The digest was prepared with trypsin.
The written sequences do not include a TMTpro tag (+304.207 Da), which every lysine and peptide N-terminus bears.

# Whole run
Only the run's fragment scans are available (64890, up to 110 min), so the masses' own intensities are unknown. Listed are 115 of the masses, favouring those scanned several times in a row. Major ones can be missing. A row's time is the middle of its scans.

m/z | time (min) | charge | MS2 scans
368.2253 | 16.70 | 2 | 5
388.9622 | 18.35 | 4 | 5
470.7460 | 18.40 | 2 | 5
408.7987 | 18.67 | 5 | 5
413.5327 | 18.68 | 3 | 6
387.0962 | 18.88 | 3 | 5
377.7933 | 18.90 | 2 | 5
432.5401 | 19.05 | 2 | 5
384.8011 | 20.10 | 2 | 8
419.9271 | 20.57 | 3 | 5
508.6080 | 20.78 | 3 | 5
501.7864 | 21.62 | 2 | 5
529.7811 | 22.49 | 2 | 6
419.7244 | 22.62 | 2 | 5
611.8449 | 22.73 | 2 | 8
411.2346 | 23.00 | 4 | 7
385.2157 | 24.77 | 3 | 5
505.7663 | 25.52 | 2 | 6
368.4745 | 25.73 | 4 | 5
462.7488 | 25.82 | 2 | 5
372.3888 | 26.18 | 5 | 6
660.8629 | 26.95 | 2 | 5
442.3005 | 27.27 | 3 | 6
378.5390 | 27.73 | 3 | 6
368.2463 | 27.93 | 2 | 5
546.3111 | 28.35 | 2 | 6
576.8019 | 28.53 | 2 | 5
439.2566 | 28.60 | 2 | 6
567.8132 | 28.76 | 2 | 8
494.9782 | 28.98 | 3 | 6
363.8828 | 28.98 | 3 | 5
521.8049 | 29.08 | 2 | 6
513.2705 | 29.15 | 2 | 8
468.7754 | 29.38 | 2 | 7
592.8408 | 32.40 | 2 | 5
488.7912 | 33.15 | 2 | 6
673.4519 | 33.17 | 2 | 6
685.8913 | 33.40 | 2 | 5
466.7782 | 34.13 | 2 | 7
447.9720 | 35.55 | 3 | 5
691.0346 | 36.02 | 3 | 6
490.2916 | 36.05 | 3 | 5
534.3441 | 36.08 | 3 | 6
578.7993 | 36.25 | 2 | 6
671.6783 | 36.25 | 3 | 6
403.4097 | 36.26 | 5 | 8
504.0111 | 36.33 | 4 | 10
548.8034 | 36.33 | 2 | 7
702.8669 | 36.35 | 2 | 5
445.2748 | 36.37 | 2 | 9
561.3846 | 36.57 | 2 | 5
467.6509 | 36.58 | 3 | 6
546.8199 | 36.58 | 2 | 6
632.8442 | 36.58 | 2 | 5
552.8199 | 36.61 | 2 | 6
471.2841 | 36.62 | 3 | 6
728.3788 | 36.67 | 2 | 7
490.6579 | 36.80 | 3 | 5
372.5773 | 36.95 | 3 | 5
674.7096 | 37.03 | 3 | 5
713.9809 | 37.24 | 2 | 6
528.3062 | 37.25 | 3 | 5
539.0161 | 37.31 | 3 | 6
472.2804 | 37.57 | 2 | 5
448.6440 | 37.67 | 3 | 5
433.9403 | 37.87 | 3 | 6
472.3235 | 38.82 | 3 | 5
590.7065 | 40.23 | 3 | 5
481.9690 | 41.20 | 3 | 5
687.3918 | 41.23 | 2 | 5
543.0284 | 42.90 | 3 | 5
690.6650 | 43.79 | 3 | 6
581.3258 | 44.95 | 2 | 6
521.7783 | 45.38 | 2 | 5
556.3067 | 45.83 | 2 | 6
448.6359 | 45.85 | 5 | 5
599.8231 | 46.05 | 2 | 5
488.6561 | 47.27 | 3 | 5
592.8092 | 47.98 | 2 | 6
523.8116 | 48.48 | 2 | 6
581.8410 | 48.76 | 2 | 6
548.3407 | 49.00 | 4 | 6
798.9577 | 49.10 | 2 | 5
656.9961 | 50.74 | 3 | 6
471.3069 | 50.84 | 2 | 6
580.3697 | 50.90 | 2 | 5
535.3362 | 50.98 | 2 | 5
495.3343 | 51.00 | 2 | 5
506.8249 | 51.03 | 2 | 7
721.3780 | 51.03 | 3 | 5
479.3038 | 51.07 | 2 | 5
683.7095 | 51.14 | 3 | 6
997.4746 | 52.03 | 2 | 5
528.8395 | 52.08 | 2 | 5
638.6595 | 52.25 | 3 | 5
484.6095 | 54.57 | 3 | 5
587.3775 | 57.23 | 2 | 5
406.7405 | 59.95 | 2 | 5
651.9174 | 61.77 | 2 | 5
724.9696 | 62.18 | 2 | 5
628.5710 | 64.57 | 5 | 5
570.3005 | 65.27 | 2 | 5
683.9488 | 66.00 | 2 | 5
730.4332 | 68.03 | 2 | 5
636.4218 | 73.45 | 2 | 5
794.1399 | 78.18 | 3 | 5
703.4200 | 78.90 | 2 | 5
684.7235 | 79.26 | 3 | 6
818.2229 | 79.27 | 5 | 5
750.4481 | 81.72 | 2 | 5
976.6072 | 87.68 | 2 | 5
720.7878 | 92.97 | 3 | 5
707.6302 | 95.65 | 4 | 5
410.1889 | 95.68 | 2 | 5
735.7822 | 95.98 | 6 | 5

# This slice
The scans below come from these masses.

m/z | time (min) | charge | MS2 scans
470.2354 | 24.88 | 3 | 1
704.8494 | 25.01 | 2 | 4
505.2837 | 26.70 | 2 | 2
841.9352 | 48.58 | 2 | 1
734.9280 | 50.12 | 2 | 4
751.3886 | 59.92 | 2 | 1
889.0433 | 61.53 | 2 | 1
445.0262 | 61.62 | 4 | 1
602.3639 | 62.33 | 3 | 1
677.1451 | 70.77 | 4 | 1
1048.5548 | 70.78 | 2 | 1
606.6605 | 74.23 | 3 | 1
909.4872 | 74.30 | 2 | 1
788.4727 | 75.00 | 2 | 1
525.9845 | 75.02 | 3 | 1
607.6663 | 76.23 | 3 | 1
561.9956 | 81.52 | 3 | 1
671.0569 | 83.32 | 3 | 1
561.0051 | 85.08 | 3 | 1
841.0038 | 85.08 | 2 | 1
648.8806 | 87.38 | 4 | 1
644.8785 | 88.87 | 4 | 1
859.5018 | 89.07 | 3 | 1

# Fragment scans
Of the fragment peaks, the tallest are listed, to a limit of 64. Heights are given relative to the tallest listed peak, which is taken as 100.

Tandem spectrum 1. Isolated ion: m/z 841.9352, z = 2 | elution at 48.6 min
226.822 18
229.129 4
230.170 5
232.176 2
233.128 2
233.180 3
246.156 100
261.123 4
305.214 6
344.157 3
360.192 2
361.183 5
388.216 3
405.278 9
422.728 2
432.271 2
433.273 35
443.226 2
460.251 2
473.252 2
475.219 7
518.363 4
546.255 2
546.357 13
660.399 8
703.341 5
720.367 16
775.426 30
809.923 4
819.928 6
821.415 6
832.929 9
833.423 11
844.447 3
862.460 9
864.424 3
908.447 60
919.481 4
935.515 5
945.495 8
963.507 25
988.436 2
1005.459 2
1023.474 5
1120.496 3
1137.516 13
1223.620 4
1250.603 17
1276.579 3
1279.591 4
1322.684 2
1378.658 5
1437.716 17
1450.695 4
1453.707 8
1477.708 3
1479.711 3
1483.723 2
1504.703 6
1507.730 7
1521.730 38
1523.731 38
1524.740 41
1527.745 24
Fragment annotation:
y(2)-NH3	229.13
internal PY-CO	233.13
y(2)	246.16
internal PY	261.12
intact tag	305.21
y(3)-NH3	344.16
internal PYV	360.19
y(3)	361.18
a(1)	405.28
b(1)	433.27
y(4)-NH3	443.23
y(4)	460.25
internal PYVD	475.22
a(2)	518.36
internal PYVDA	546.26
b(2)	546.36
b(3)	660.40
y(6)-NH3	703.34
y(6)	720.37
b(4)	775.43
y(7)	821.42
precursor-H2O²⁺	832.93
precursor-NH3²⁺	833.42
b(5)-H2O	844.45
b(5)	862.46
y(8)	908.45
a(6)	935.52
b(6)-H2O	945.50
b(6)	963.51
y(9)-H2O	1005.46
y(9)	1023.47
y(10)-NH3	1120.50
y(10)	1137.52
b(8)	1223.62
y(11)	1250.60
b(9)	1322.68
b(10)	1437.72
Possible peptides:
* QINDSTPYVDAR, probability 99%

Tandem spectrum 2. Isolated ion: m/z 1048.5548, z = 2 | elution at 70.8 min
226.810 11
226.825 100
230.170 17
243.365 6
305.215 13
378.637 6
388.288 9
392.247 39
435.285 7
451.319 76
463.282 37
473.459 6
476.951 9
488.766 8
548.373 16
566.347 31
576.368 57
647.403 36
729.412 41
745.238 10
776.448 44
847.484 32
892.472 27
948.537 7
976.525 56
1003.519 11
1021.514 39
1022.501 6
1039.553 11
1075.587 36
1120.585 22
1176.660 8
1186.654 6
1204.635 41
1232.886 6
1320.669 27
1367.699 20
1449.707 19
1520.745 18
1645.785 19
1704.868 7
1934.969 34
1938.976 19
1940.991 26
Fragment annotation:
intact tag	305.22
b(1)	392.25
a(2)	435.29
y(1)	451.32
b(2)	463.28
a(3)	548.37
y(2)	566.35
b(3)	576.37
b(4)	647.40
y(3)	729.41
b(5)	776.45
b(6)	847.48
y(4)	892.47
a(7)	948.54
b(7)	976.53
y(5)	1021.51
precursor-H2O²⁺	1039.55
b(8)	1075.59
y(6)	1120.59
b(9)	1204.64
y(8)	1320.67
b(10)	1367.70
y(9)	1449.71
y(10)	1520.75
b(12)	1645.79
y(12)	1704.87
Possible peptides:
* SALAEAEVEYYDK, probability 99%

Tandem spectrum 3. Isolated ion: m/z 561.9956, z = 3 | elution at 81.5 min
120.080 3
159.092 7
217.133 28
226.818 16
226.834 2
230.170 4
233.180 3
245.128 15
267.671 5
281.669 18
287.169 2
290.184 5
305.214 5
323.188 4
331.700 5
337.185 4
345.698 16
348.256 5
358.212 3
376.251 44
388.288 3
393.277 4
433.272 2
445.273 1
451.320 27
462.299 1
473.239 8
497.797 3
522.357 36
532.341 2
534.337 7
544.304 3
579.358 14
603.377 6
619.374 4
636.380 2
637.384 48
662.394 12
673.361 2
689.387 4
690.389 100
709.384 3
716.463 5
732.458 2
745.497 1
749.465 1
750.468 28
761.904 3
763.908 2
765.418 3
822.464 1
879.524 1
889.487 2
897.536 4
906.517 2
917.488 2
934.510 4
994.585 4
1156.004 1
Fragment annotation:
imm. F	120.08
imm. W	159.09
internal PF-CO	217.13
internal PF	245.13
intact tag	305.21
a(1)	348.26
internal PFL	358.21
b(1)	376.25
y(1)	451.32
internal PFLD	473.24
y(6)²⁺	497.80
y(2)	522.36
a(2)	534.34
y(3)-H2O	619.37
y(3)	637.38
a(3)	662.39
b(3)-NH3	673.36
b(3)	690.39
y(4)-H2O	732.46
y(4)	750.47
y(5)-H2O	879.52
y(5)	897.54
a(5)	906.52
b(5)-NH3	917.49
b(5)	934.51
y(6)	994.59
Possible peptides:
* AWQPFLDAK, probability 99%

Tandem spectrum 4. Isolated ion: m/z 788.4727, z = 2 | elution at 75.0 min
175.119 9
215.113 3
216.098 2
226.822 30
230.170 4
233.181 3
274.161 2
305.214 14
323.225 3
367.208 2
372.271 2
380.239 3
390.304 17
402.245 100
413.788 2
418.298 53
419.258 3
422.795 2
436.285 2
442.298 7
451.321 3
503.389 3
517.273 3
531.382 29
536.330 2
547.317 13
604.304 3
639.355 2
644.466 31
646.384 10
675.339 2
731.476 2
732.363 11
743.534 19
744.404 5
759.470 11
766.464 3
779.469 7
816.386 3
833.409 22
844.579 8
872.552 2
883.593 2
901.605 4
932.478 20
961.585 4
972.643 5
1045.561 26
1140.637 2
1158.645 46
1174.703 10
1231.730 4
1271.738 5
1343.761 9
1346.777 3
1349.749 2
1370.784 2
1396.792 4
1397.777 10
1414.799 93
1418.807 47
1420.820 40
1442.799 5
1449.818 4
Fragment annotation:
y(1)	175.12
y(2)-NH3	215.11
internal GAS	216.10
intact tag	305.21
a(1)	390.30
y(4)	402.25
b(1)	418.30
a(2)	503.39
y(5)	517.27
b(2)	531.38
y(6)	604.30
b(3)	644.47
y(7)	675.34
y(8)	732.36
b(4)	743.53
precursor-H2O²⁺	779.47
y(9)-NH3	816.39
y(9)	833.41
b(5)	844.58
b(6)-H2O	883.59
b(6)	901.61
y(10)	932.48
b(7)	972.64
y(11)	1045.56
y(12)-H2O	1140.64
y(12)	1158.65
b(9)	1174.70
b(10)	1231.73
Possible peptides:
* IILVTGASDGIGR, probability 99%

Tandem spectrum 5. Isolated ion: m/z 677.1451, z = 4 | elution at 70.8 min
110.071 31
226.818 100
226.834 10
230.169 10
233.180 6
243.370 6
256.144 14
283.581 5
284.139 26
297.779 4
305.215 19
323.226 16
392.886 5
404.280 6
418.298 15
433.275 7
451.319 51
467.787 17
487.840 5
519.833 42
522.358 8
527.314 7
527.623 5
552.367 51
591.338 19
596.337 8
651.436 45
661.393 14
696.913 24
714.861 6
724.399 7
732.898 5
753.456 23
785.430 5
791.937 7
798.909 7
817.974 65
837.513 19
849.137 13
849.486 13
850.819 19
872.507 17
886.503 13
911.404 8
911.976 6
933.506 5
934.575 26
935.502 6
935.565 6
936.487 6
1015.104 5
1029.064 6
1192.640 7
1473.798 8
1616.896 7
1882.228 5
Fragment annotation:
imm. H	110.07
internal PW-CO	256.14
internal PW	284.14
intact tag	305.22
b(1)	418.30
y(1)	451.32
y(5)²⁺	467.79
b(4)²⁺	519.83
y(6)-H2O²⁺	527.31
y(2)	552.37
b(11)³⁺	591.34
y(3)	651.44
b(7)²⁺	661.39
b(8)²⁺	696.91
b(9)²⁺	753.46
b(10)²⁺	817.97
y(4)	837.51
b(11)²⁺	886.50
y(5)	934.58
Possible peptides:
* LGMKPGEAIEHPWVTK, probability 99%

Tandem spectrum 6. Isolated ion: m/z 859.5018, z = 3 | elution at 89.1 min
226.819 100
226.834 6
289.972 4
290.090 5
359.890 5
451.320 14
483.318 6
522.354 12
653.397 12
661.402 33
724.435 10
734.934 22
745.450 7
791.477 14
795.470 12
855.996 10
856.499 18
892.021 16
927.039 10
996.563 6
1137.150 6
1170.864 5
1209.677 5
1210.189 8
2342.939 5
Fragment annotation:
y(1)	451.32
b(3)²⁺	483.32
y(2)	522.35
y(3)	653.40
b(7)²⁺	661.40
y(4)	724.44
b(8)²⁺	734.93
b(9)²⁺	791.48
y(5)	795.47
b(10)²⁺	856.00
b(10)²⁺+i	856.50
b(12)²⁺	927.04
Possible peptides:
* LKDAGLDFIEAAAMAK, probability 99%

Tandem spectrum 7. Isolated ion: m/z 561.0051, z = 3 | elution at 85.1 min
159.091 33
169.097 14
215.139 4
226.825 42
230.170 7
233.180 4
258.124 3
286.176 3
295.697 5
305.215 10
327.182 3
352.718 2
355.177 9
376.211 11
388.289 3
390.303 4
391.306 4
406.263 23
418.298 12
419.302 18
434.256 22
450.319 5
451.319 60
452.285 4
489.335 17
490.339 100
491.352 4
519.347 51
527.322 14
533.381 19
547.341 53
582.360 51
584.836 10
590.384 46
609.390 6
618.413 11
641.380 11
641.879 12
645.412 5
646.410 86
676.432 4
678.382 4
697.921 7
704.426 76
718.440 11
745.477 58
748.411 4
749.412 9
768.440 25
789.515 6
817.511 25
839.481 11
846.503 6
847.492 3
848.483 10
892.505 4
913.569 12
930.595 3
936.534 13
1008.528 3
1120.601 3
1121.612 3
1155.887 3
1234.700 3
Fragment annotation:
imm. W	159.09
internal PA	169.10
internal AW	258.12
intact tag	305.22
internal PAW	355.18
y(3)-NH3²⁺	376.21
a(1)	406.26
b(1)	434.26
y(1)	451.32
a(2)	519.35
b(2)	547.34
y(2)	582.36
a(3)	618.41
b(3)	646.41
b(4)	745.48
y(3)	768.44
y(4)	839.48
b(6)	913.57
y(5)	936.53
Possible peptides:
* ELVVPAWMK, probability 99%
Looks chimeric with: FPEAVLLSAK/3 at m/z 561.68, with y(3) 609.39, b(3) 678.38, b(4) 749.41, b(5) 848.48

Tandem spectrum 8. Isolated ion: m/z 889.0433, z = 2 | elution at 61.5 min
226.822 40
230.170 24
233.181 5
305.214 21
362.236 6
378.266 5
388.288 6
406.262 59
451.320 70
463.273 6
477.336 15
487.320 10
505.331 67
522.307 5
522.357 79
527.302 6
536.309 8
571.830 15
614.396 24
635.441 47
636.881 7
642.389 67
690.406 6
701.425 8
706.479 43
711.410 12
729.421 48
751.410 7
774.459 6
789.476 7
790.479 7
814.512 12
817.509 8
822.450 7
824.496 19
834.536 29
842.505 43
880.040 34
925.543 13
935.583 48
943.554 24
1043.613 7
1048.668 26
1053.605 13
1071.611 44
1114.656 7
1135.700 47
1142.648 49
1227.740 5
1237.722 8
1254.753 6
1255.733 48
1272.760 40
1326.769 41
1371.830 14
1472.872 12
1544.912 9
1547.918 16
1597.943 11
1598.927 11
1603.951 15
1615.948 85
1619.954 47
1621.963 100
Fragment annotation:
intact tag	305.21
a(1)	378.27
b(1)	406.26
y(1)	451.32
b(6)-H2O²⁺	463.27
a(2)	477.34
b(2)-H2O	487.32
b(2)	505.33
y(2)	522.36
b(7)-H2O²⁺	527.30
b(7)²⁺	536.31
b(8)²⁺	571.83
a(3)	614.40
y(3)	635.44
y(9)²⁺	636.88
b(3)	642.39
a(4)	701.43
y(4)	706.48
b(4)-H2O	711.41
b(4)	729.42
a(5)	814.51
y(5)-NH3	817.51
b(5)-H2O	824.50
y(5)	834.54
b(5)	842.51
precursor-H2O²⁺	880.04
b(6)-H2O	925.54
y(6)	935.58
b(6)	943.55
a(7)	1043.61
y(7)	1048.67
b(7)-H2O	1053.61
b(7)	1071.61
a(8)	1114.66
y(8)	1135.70
b(8)	1142.65
a(9)	1227.74
b(9)-H2O	1237.72
y(9)-H2O	1254.75
b(9)	1255.73
y(9)	1272.76
b(10)	1326.77
y(10)	1371.83
Possible peptides:
* TVHSLTQALAK, probability 99%

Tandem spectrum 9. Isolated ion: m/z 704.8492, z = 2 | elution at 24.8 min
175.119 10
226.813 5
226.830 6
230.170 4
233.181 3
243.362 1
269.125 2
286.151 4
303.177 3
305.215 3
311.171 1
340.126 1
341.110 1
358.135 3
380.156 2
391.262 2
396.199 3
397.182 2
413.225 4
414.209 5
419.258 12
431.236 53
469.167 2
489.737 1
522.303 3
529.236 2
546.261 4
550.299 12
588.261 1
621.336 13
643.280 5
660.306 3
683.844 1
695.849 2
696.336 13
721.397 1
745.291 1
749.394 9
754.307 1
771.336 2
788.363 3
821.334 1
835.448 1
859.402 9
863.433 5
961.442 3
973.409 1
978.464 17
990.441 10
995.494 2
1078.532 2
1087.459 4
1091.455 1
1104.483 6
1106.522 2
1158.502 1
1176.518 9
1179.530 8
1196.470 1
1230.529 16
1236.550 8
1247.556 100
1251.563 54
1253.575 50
Fragment annotation:
y(1)	175.12
y(2)-NH3	286.15
y(2)	303.18
intact tag	305.22
internal QND	358.14
a(1)	391.26
y(3)-H2O	413.23
y(3)-NH3	414.21
b(1)	419.26
y(3)	431.24
a(2)	522.30
y(4)-NH3	529.24
y(4)	546.26
b(2)	550.30
b(3)	621.34
y(5)-NH3	643.28
y(5)	660.31
precursor-H2O²⁺	695.85
precursor-NH3²⁺	696.34
a(4)	721.40
b(4)	749.39
y(6)-NH3	771.34
y(6)	788.36
a(5)	835.45
y(7)	859.40
b(5)	863.43
b(6)-NH3	961.44
y(8)-NH3	973.41
b(6)	978.46
y(8)	990.44
a(7)	1078.53
b(7)	1106.52
Possible peptides:
* NMAQNDQQR, probability 99%

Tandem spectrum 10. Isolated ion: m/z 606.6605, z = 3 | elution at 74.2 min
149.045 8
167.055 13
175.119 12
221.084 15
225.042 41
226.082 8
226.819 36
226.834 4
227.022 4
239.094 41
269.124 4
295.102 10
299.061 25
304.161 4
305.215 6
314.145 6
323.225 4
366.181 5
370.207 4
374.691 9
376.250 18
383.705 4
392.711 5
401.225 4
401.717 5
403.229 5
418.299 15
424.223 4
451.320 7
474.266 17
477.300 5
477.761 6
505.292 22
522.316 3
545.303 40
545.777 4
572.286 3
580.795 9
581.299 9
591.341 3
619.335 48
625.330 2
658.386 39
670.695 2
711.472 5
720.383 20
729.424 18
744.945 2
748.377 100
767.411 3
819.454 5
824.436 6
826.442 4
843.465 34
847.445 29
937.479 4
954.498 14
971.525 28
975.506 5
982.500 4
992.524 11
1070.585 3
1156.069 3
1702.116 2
Fragment annotation:
y(1)	175.12
y(2)	304.16
intact tag	305.22
internal QNA	314.15
internal NALA	370.21
b(1)	376.25
y(3)	403.23
y(4)	474.27
a(2)	477.30
b(2)	505.29
y(5)	545.30
a(3)	591.34
b(3)	619.34
y(6)	658.39
a(4)	720.38
y(7)	729.42
b(4)	748.38
a(5)	819.45
y(8)-NH3	826.44
y(8)	843.47
b(5)	847.45
y(9)-NH3	954.50
y(9)	971.53
b(6)	975.51
y(10)	1070.59
Possible peptides:
* AENEVQNALAAVER, probability 99%

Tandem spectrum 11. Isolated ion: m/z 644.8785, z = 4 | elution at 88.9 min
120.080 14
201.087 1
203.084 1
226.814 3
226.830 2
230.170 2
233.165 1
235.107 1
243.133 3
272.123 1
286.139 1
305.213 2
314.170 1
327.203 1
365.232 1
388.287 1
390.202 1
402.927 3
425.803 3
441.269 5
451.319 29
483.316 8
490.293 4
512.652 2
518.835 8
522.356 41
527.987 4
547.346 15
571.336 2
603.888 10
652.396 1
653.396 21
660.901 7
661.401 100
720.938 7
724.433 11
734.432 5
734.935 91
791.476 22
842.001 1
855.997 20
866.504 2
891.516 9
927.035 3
Same neutral mass as scan 6, at another charge and at about the same time. The peaks in common include that scan's b(8)²⁺, b(9)²⁺, b(10)²⁺, b(12)²⁺, y(1), y(2), y(3) and y(4).
Fragment annotation:
imm. F	120.08
internal EA	201.09
internal AM	203.08
internal IE	243.13
internal EAA	272.12
internal GLD	286.14
intact tag	305.21
internal IEA	314.17
y(3)²⁺	327.20
internal FIE	390.20
b(2)²⁺	425.80
y(1)	451.32
b(3)²⁺	483.32
b(4)²⁺	518.84
y(2)	522.36
b(5)²⁺	547.35
b(6)²⁺	603.89
b(7)-H2O²⁺	652.40
y(3)	653.40
b(7)²⁺	661.40
y(4)	724.43
b(8)²⁺	734.94
b(9)²⁺	791.48
b(10)²⁺	856.00
y(6)	866.50
b(11)²⁺	891.52
b(12)²⁺	927.04
Possible peptides:
* LKDAGLDFIEAAAMAK, probability 99%

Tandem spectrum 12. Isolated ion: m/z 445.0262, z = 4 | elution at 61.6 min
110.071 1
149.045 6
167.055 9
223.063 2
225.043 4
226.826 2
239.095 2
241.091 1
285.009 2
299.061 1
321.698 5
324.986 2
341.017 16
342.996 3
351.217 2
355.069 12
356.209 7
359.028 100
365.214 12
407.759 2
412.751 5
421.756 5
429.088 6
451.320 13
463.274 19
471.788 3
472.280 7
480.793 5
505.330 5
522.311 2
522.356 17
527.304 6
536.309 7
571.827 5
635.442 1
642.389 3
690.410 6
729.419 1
Same neutral mass as scan 8, at another charge and at about the same time. The peaks in common include that scan's b(2), b(3), b(4), b(7)²⁺, b(8)²⁺, y(1), y(2) and y(3).
Fragment annotation:
imm. H	110.07
b(3)²⁺	321.70
b(4)-H2O²⁺	356.21
b(4)²⁺	365.21
b(5)-H2O²⁺	412.75
b(5)²⁺	421.76
y(1)	451.32
b(6)-H2O²⁺	463.27
b(6)²⁺	472.28
b(2)	505.33
y(2)	522.36
b(7)-H2O²⁺	527.30
b(7)²⁺	536.31
b(8)²⁺	571.83
y(3)	635.44
b(3)	642.39
b(4)	729.42
Possible peptides:
* TVHSLTQALAK, probability 99%

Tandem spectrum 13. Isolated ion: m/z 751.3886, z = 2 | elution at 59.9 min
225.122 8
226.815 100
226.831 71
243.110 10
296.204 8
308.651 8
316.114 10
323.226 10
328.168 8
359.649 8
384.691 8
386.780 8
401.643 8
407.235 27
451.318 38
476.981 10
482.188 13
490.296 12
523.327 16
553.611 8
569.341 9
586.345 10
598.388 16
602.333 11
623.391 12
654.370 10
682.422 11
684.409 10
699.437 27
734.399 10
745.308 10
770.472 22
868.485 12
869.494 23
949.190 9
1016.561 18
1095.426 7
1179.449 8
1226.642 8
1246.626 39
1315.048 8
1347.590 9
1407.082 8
Fragment annotation: -
Possible peptides: unassigned

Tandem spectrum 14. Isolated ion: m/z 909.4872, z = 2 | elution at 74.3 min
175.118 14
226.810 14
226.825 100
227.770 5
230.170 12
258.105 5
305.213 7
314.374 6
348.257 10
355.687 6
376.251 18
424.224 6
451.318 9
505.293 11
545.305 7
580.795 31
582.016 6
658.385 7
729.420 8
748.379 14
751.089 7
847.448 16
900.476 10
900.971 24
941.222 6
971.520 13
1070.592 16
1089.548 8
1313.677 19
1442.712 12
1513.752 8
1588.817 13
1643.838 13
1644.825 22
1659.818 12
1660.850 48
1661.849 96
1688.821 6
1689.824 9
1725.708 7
The same neutral mass as scan 10, at another charge and at about the same time. The peaks in common include that scan's b(4), b(5), y(1), y(5), y(6), y(7), y(9) and y(10).
Fragment annotation:
y(1)	175.12
intact tag	305.21
a(1)	348.26
b(1)	376.25
b(2)	505.29
y(5)	545.31
y(6)	658.39
y(7)	729.42
b(4)	748.38
b(5)	847.45
precursor-H2O²⁺	900.48
precursor-NH3²⁺	900.97
y(9)	971.52
y(10)	1070.59
b(7)	1089.55
y(12)	1313.68
y(13)	1442.71
b(13)	1643.84
Possible peptides:
* AENEVQNALAAVER, probability 99%

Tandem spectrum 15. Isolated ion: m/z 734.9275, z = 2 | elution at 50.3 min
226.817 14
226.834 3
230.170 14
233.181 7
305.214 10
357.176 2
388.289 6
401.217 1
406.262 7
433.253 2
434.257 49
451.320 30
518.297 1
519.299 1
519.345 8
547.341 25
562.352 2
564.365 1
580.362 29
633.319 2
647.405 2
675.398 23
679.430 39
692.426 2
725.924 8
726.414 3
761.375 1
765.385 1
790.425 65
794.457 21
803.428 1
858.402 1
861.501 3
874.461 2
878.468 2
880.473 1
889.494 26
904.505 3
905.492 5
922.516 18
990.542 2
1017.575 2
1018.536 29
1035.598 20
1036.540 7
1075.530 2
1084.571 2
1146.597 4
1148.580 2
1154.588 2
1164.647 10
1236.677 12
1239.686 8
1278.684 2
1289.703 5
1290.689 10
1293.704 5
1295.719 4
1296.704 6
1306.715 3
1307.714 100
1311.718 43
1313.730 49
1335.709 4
Fragment annotation:
intact tag	305.21
internal IQD	357.18
a(1)	406.26
b(1)	434.26
y(1)	451.32
a(2)	519.35
b(2)	547.34
y(2)-H2O	562.35
y(2)	580.36
a(3)	647.41
b(3)	675.40
y(3)	679.43
precursor-H2O²⁺	725.92
precursor-NH3²⁺	726.41
b(4)	790.43
y(4)	794.46
a(5)	861.50
b(5)	889.49
y(5)-H2O	904.51
y(5)-NH3	905.49
y(5)	922.52
a(6)	990.54
b(6)	1018.54
y(6)	1035.60
Possible peptides:
* EIQDVEK, probability 99%

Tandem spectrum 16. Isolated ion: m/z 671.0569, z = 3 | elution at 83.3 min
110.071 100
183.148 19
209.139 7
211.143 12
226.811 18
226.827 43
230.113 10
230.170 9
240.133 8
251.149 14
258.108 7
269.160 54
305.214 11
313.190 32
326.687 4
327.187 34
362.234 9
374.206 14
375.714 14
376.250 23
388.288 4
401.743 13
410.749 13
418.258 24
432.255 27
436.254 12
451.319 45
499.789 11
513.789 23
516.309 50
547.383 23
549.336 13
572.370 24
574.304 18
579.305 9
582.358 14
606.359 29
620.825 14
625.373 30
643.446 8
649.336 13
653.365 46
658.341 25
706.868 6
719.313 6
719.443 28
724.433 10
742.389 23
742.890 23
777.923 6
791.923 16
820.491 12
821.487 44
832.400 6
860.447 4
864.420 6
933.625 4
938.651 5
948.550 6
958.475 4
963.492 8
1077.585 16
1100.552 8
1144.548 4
Fragment annotation:
intact tag	305.21
b(1)	436.25
y(1)	451.32
b(2)	549.34
y(2)	582.36
b(3)	606.36
b(4)	719.44
y(4)	724.43
b(5)	820.49
y(5)	821.49
b(6)	948.55
b(7)	1077.59
Possible peptides:
* MIGLTQEIPAAMK, probability 99%

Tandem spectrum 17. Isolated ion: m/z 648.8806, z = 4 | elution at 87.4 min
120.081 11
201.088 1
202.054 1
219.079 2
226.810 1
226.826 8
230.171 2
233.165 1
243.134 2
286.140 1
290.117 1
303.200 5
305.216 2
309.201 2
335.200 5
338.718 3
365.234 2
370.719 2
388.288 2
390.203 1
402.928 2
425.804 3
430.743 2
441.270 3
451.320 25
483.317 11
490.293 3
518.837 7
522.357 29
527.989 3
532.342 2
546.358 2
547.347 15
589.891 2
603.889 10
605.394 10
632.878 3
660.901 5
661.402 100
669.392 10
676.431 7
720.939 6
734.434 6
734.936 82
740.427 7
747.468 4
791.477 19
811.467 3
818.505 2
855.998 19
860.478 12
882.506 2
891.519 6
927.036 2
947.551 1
Compared with scan 11, this peptide measures about 16.01 Da heavier. Shared peaks include scan 11's b(7)²⁺, b(8)²⁺, b(9)²⁺, b(10)²⁺, b(11)²⁺, b(12)²⁺, y(1) and y(2). Shifted by that mass, divided by the ion's charge: that scan's y(3) to 669.39, y(3)²⁺ to 335.20, y(4) to 740.43, y(6) to 882.51.
Fragment annotation:
imm. F	120.08
internal EA	201.09
internal AM(+15.99)	219.08
internal IE	243.13
internal GLD	286.14
internal AAM(+15.99)	290.12
y(3)-CH4SO²⁺	303.20
intact tag	305.22
y(3)²⁺	335.20
y(4)-CH4SO²⁺	338.72
y(4)²⁺	370.72
internal FIE	390.20
b(2)²⁺	425.80
y(1)	451.32
b(3)²⁺	483.32
b(4)²⁺	518.84
y(2)	522.36
b(5)²⁺	547.35
b(6)²⁺	603.89
y(3)-CH4SO	605.39
precursor-CH4SO⁴⁺	632.88
b(7)²⁺	661.40
y(3)	669.39
y(4)-CH4SO	676.43
b(8)²⁺	734.94
y(4)	740.43
y(5)-CH4SO	747.47
b(9)²⁺	791.48
y(5)	811.47
y(6)-CH4SO	818.51
b(10)²⁺	856.00
y(6)	882.51
b(11)²⁺	891.52
b(12)²⁺	927.04
y(7)-CH4SO	947.55
Possible peptides:
* LKDAGLDFIEAAAM(+15.99)AK, probability 90%

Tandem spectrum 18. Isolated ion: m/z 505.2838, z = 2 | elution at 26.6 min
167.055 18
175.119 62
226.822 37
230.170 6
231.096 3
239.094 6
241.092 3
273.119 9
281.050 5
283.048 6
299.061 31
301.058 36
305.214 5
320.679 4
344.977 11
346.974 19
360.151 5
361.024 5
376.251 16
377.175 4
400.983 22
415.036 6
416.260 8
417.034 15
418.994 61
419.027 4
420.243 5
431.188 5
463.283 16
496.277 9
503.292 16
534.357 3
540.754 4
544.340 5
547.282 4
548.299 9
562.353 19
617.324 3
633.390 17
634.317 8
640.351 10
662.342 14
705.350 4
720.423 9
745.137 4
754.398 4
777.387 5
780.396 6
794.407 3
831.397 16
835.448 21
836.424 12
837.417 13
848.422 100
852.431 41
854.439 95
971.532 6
Fragment annotation:
y(1)	175.12
y(2)-NH3	273.12
intact tag	305.21
y(3)-NH3	360.15
b(1)	376.25
y(3)	377.18
y(4)-NH3	431.19
b(2)	463.28
precursor-H2O²⁺	496.28
a(3)	534.36
b(3)-H2O	544.34
y(5)	547.28
b(3)	562.35
b(4)	633.39
y(6)	634.32
b(5)	720.42
b(6)	835.45
Possible peptides:
* ASVASDR, probability 99%
Looks chimeric with: DAGNPNHSAIGR/3 at m/z 504.93, with y(4) 416.26, y(5) 503.29, b(3) 548.30, y(6) 640.35, b(4) 662.34, y(7) 754.40

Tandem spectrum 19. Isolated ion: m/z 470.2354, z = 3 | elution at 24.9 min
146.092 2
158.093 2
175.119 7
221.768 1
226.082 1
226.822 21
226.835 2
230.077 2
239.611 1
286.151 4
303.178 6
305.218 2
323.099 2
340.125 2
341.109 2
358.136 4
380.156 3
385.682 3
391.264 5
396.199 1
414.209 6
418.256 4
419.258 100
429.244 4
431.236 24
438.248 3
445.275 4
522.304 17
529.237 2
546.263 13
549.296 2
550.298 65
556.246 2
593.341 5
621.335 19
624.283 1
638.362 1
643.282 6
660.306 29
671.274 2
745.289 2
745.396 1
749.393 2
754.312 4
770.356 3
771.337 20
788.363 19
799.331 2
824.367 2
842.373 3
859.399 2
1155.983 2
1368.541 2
The same neutral mass as scan 9, in a different charge state and at about the same time. Shared peaks include scan 9's b(4), y(1), y(2), y(3), y(4), y(5), y(6) and y(7).
Fragment annotation:
y(1)-NH3	158.09
y(1)	175.12
internal ND	230.08
y(2)-NH3	286.15
y(2)	303.18
internal QND	358.14
y(6)-H2O²⁺	385.68
a(1)	391.26
y(3)-NH3	414.21
b(1)	419.26
y(3)	431.24
a(2)	522.30
y(4)-NH3	529.24
y(4)	546.26
b(2)	550.30
a(3)	593.34
b(3)	621.34
y(5)-NH3	643.28
y(5)	660.31
b(4)	749.39
y(6)-H2O	770.36
y(6)-NH3	771.34
y(6)	788.36
y(7)-NH3	842.37
y(7)	859.40
Possible peptides:
* NMAQNDQQR, probability 99%

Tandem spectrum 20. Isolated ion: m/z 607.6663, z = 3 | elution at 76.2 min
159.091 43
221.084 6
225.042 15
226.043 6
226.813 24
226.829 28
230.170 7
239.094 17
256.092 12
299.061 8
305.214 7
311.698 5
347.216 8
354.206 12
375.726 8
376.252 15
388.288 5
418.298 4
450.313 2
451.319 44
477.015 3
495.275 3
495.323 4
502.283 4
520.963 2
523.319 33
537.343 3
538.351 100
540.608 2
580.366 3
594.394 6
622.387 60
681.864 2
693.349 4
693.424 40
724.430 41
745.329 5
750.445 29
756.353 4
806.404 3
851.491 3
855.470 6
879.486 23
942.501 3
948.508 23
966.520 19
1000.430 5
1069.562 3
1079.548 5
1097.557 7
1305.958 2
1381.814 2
Fragment annotation:
imm. W	159.09
intact tag	305.21
y(3)-NH3²⁺	354.21
b(1)	376.25
y(1)	451.32
a(2)	495.32
b(2)	523.32
y(2)	538.35
a(3)	594.39
b(3)	622.39
b(4)	693.42
y(3)	724.43
b(5)	750.45
a(6)	851.49
y(4)	855.47
b(6)	879.49
y(5)	942.50
b(7)-H2O	948.51
b(7)	966.52
a(8)	1069.56
b(8)-H2O	1079.55
b(8)	1097.56
Possible peptides:
* AFVAGESMWSK, probability 99%

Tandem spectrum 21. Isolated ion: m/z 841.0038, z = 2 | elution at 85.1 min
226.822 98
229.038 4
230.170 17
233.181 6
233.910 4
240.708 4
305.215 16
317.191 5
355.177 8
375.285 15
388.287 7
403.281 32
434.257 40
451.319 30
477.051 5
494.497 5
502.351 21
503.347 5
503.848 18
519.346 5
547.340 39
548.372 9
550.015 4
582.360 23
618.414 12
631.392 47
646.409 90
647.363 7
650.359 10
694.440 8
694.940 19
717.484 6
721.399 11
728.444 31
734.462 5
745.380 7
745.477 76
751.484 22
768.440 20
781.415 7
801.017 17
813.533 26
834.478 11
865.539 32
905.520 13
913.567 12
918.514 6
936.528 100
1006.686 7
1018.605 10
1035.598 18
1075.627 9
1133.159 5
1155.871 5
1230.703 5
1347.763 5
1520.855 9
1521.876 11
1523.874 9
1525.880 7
Same neutral mass as scan 7, in a different charge state and at about the same time. The peaks in common include scan 7's b(2), b(3), b(4), b(6), y(1), y(2), y(3) and y(5).
Fragment annotation:
intact tag	305.22
internal PAW	355.18
b(1)	434.26
y(1)	451.32
a(2)	519.35
b(2)	547.34
y(2)	582.36
a(3)	618.41
b(3)	646.41
a(4)	717.48
b(4)	745.48
y(3)	768.44
b(6)	913.57
y(5)	936.53
y(6)	1035.60
Possible peptides:
* ELVVPAWMK, probability 99%
Looks chimeric with: GVLKPGVELVEPTSGNTGIALAYVAAAR/4 at m/z 841.24, with y(3) 317.19, y(6) 650.36, y(7) 721.40, y(8) 834.48, y(9) 905.52, b(4) 1006.69, y(10) 1018.61, y(11) 1075.63

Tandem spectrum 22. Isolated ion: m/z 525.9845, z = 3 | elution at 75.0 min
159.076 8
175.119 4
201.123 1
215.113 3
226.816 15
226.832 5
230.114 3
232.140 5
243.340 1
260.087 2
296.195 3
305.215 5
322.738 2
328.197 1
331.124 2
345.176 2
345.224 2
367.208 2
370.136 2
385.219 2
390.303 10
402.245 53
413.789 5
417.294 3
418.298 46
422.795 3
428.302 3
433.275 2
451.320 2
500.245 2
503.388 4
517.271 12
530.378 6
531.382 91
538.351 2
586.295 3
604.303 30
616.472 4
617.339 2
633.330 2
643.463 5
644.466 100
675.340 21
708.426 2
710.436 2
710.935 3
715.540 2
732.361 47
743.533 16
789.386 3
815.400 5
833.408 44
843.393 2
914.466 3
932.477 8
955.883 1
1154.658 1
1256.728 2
The same neutral mass as scan 4, at another charge and at about the same time. Recurring here: scan 4's y(1), y(4), y(5), y(6), y(7), y(8), y(9) and y(10).
Fragment annotation:
internal TG	159.08
y(1)	175.12
internal VT	201.12
y(2)-NH3	215.11
internal TGA	230.11
y(2)	232.14
internal SDG	260.09
intact tag	305.22
y(3)-NH3	328.20
internal GASD	331.12
y(3)	345.22
y(4)-NH3	385.22
a(1)	390.30
y(4)	402.25
b(1)	418.30
y(5)-NH3	500.25
a(2)	503.39
y(5)	517.27
b(2)	531.38
y(6)-H2O	586.30
y(6)	604.30
a(3)	616.47
b(3)	644.47
y(7)	675.34
a(4)	715.54
y(8)	732.36
b(4)	743.53
y(9)-H2O	815.40
y(9)	833.41
y(10)-H2O	914.47
y(10)	932.48
Possible peptides:
* IILVTGASDGIGR, probability 99%

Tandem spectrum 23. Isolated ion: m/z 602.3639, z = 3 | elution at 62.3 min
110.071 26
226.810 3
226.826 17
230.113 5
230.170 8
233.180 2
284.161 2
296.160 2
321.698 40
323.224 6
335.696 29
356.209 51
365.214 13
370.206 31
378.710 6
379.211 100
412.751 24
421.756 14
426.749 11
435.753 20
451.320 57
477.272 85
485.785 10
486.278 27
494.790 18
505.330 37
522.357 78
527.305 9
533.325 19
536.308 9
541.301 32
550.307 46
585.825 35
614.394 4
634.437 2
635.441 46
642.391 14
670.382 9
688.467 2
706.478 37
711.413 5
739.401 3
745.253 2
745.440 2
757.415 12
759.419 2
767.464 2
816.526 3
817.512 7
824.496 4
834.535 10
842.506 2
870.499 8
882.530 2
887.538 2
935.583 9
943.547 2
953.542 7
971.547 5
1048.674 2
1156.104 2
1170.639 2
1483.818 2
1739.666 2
Fragment annotation: -
Possible peptides: unidentified

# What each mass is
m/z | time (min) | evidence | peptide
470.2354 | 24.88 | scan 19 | NMAQNDQQR
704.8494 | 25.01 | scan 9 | NMAQNDQQR
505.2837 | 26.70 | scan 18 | ASVASDR
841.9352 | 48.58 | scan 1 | QINDSTPYVDAR
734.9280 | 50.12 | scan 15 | EIQDVEK
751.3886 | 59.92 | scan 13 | unlabelled
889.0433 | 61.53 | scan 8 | TVHSLTQALAK
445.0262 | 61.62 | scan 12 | TVHSLTQALAK
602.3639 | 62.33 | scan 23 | unlabelled
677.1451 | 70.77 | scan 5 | LGMKPGEAIEHPWVTK
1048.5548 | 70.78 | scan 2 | SALAEAEVEYYDK
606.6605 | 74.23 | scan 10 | AENEVQNALAAVER
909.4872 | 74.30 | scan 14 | AENEVQNALAAVER
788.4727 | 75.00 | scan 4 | IILVTGASDGIGR
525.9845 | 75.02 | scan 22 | IILVTGASDGIGR
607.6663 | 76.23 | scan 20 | AFVAGESMWSK
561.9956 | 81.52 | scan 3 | AWQPFLDAK
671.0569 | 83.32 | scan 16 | MIGLTQEIPAAMK
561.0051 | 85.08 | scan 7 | ELVVPAWMK
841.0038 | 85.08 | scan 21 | ELVVPAWMK
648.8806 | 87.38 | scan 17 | LKDAGLDFIEAAAM(+15.99)AK
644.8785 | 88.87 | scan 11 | LKDAGLDFIEAAAMAK
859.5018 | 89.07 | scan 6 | LKDAGLDFIEAAAMAK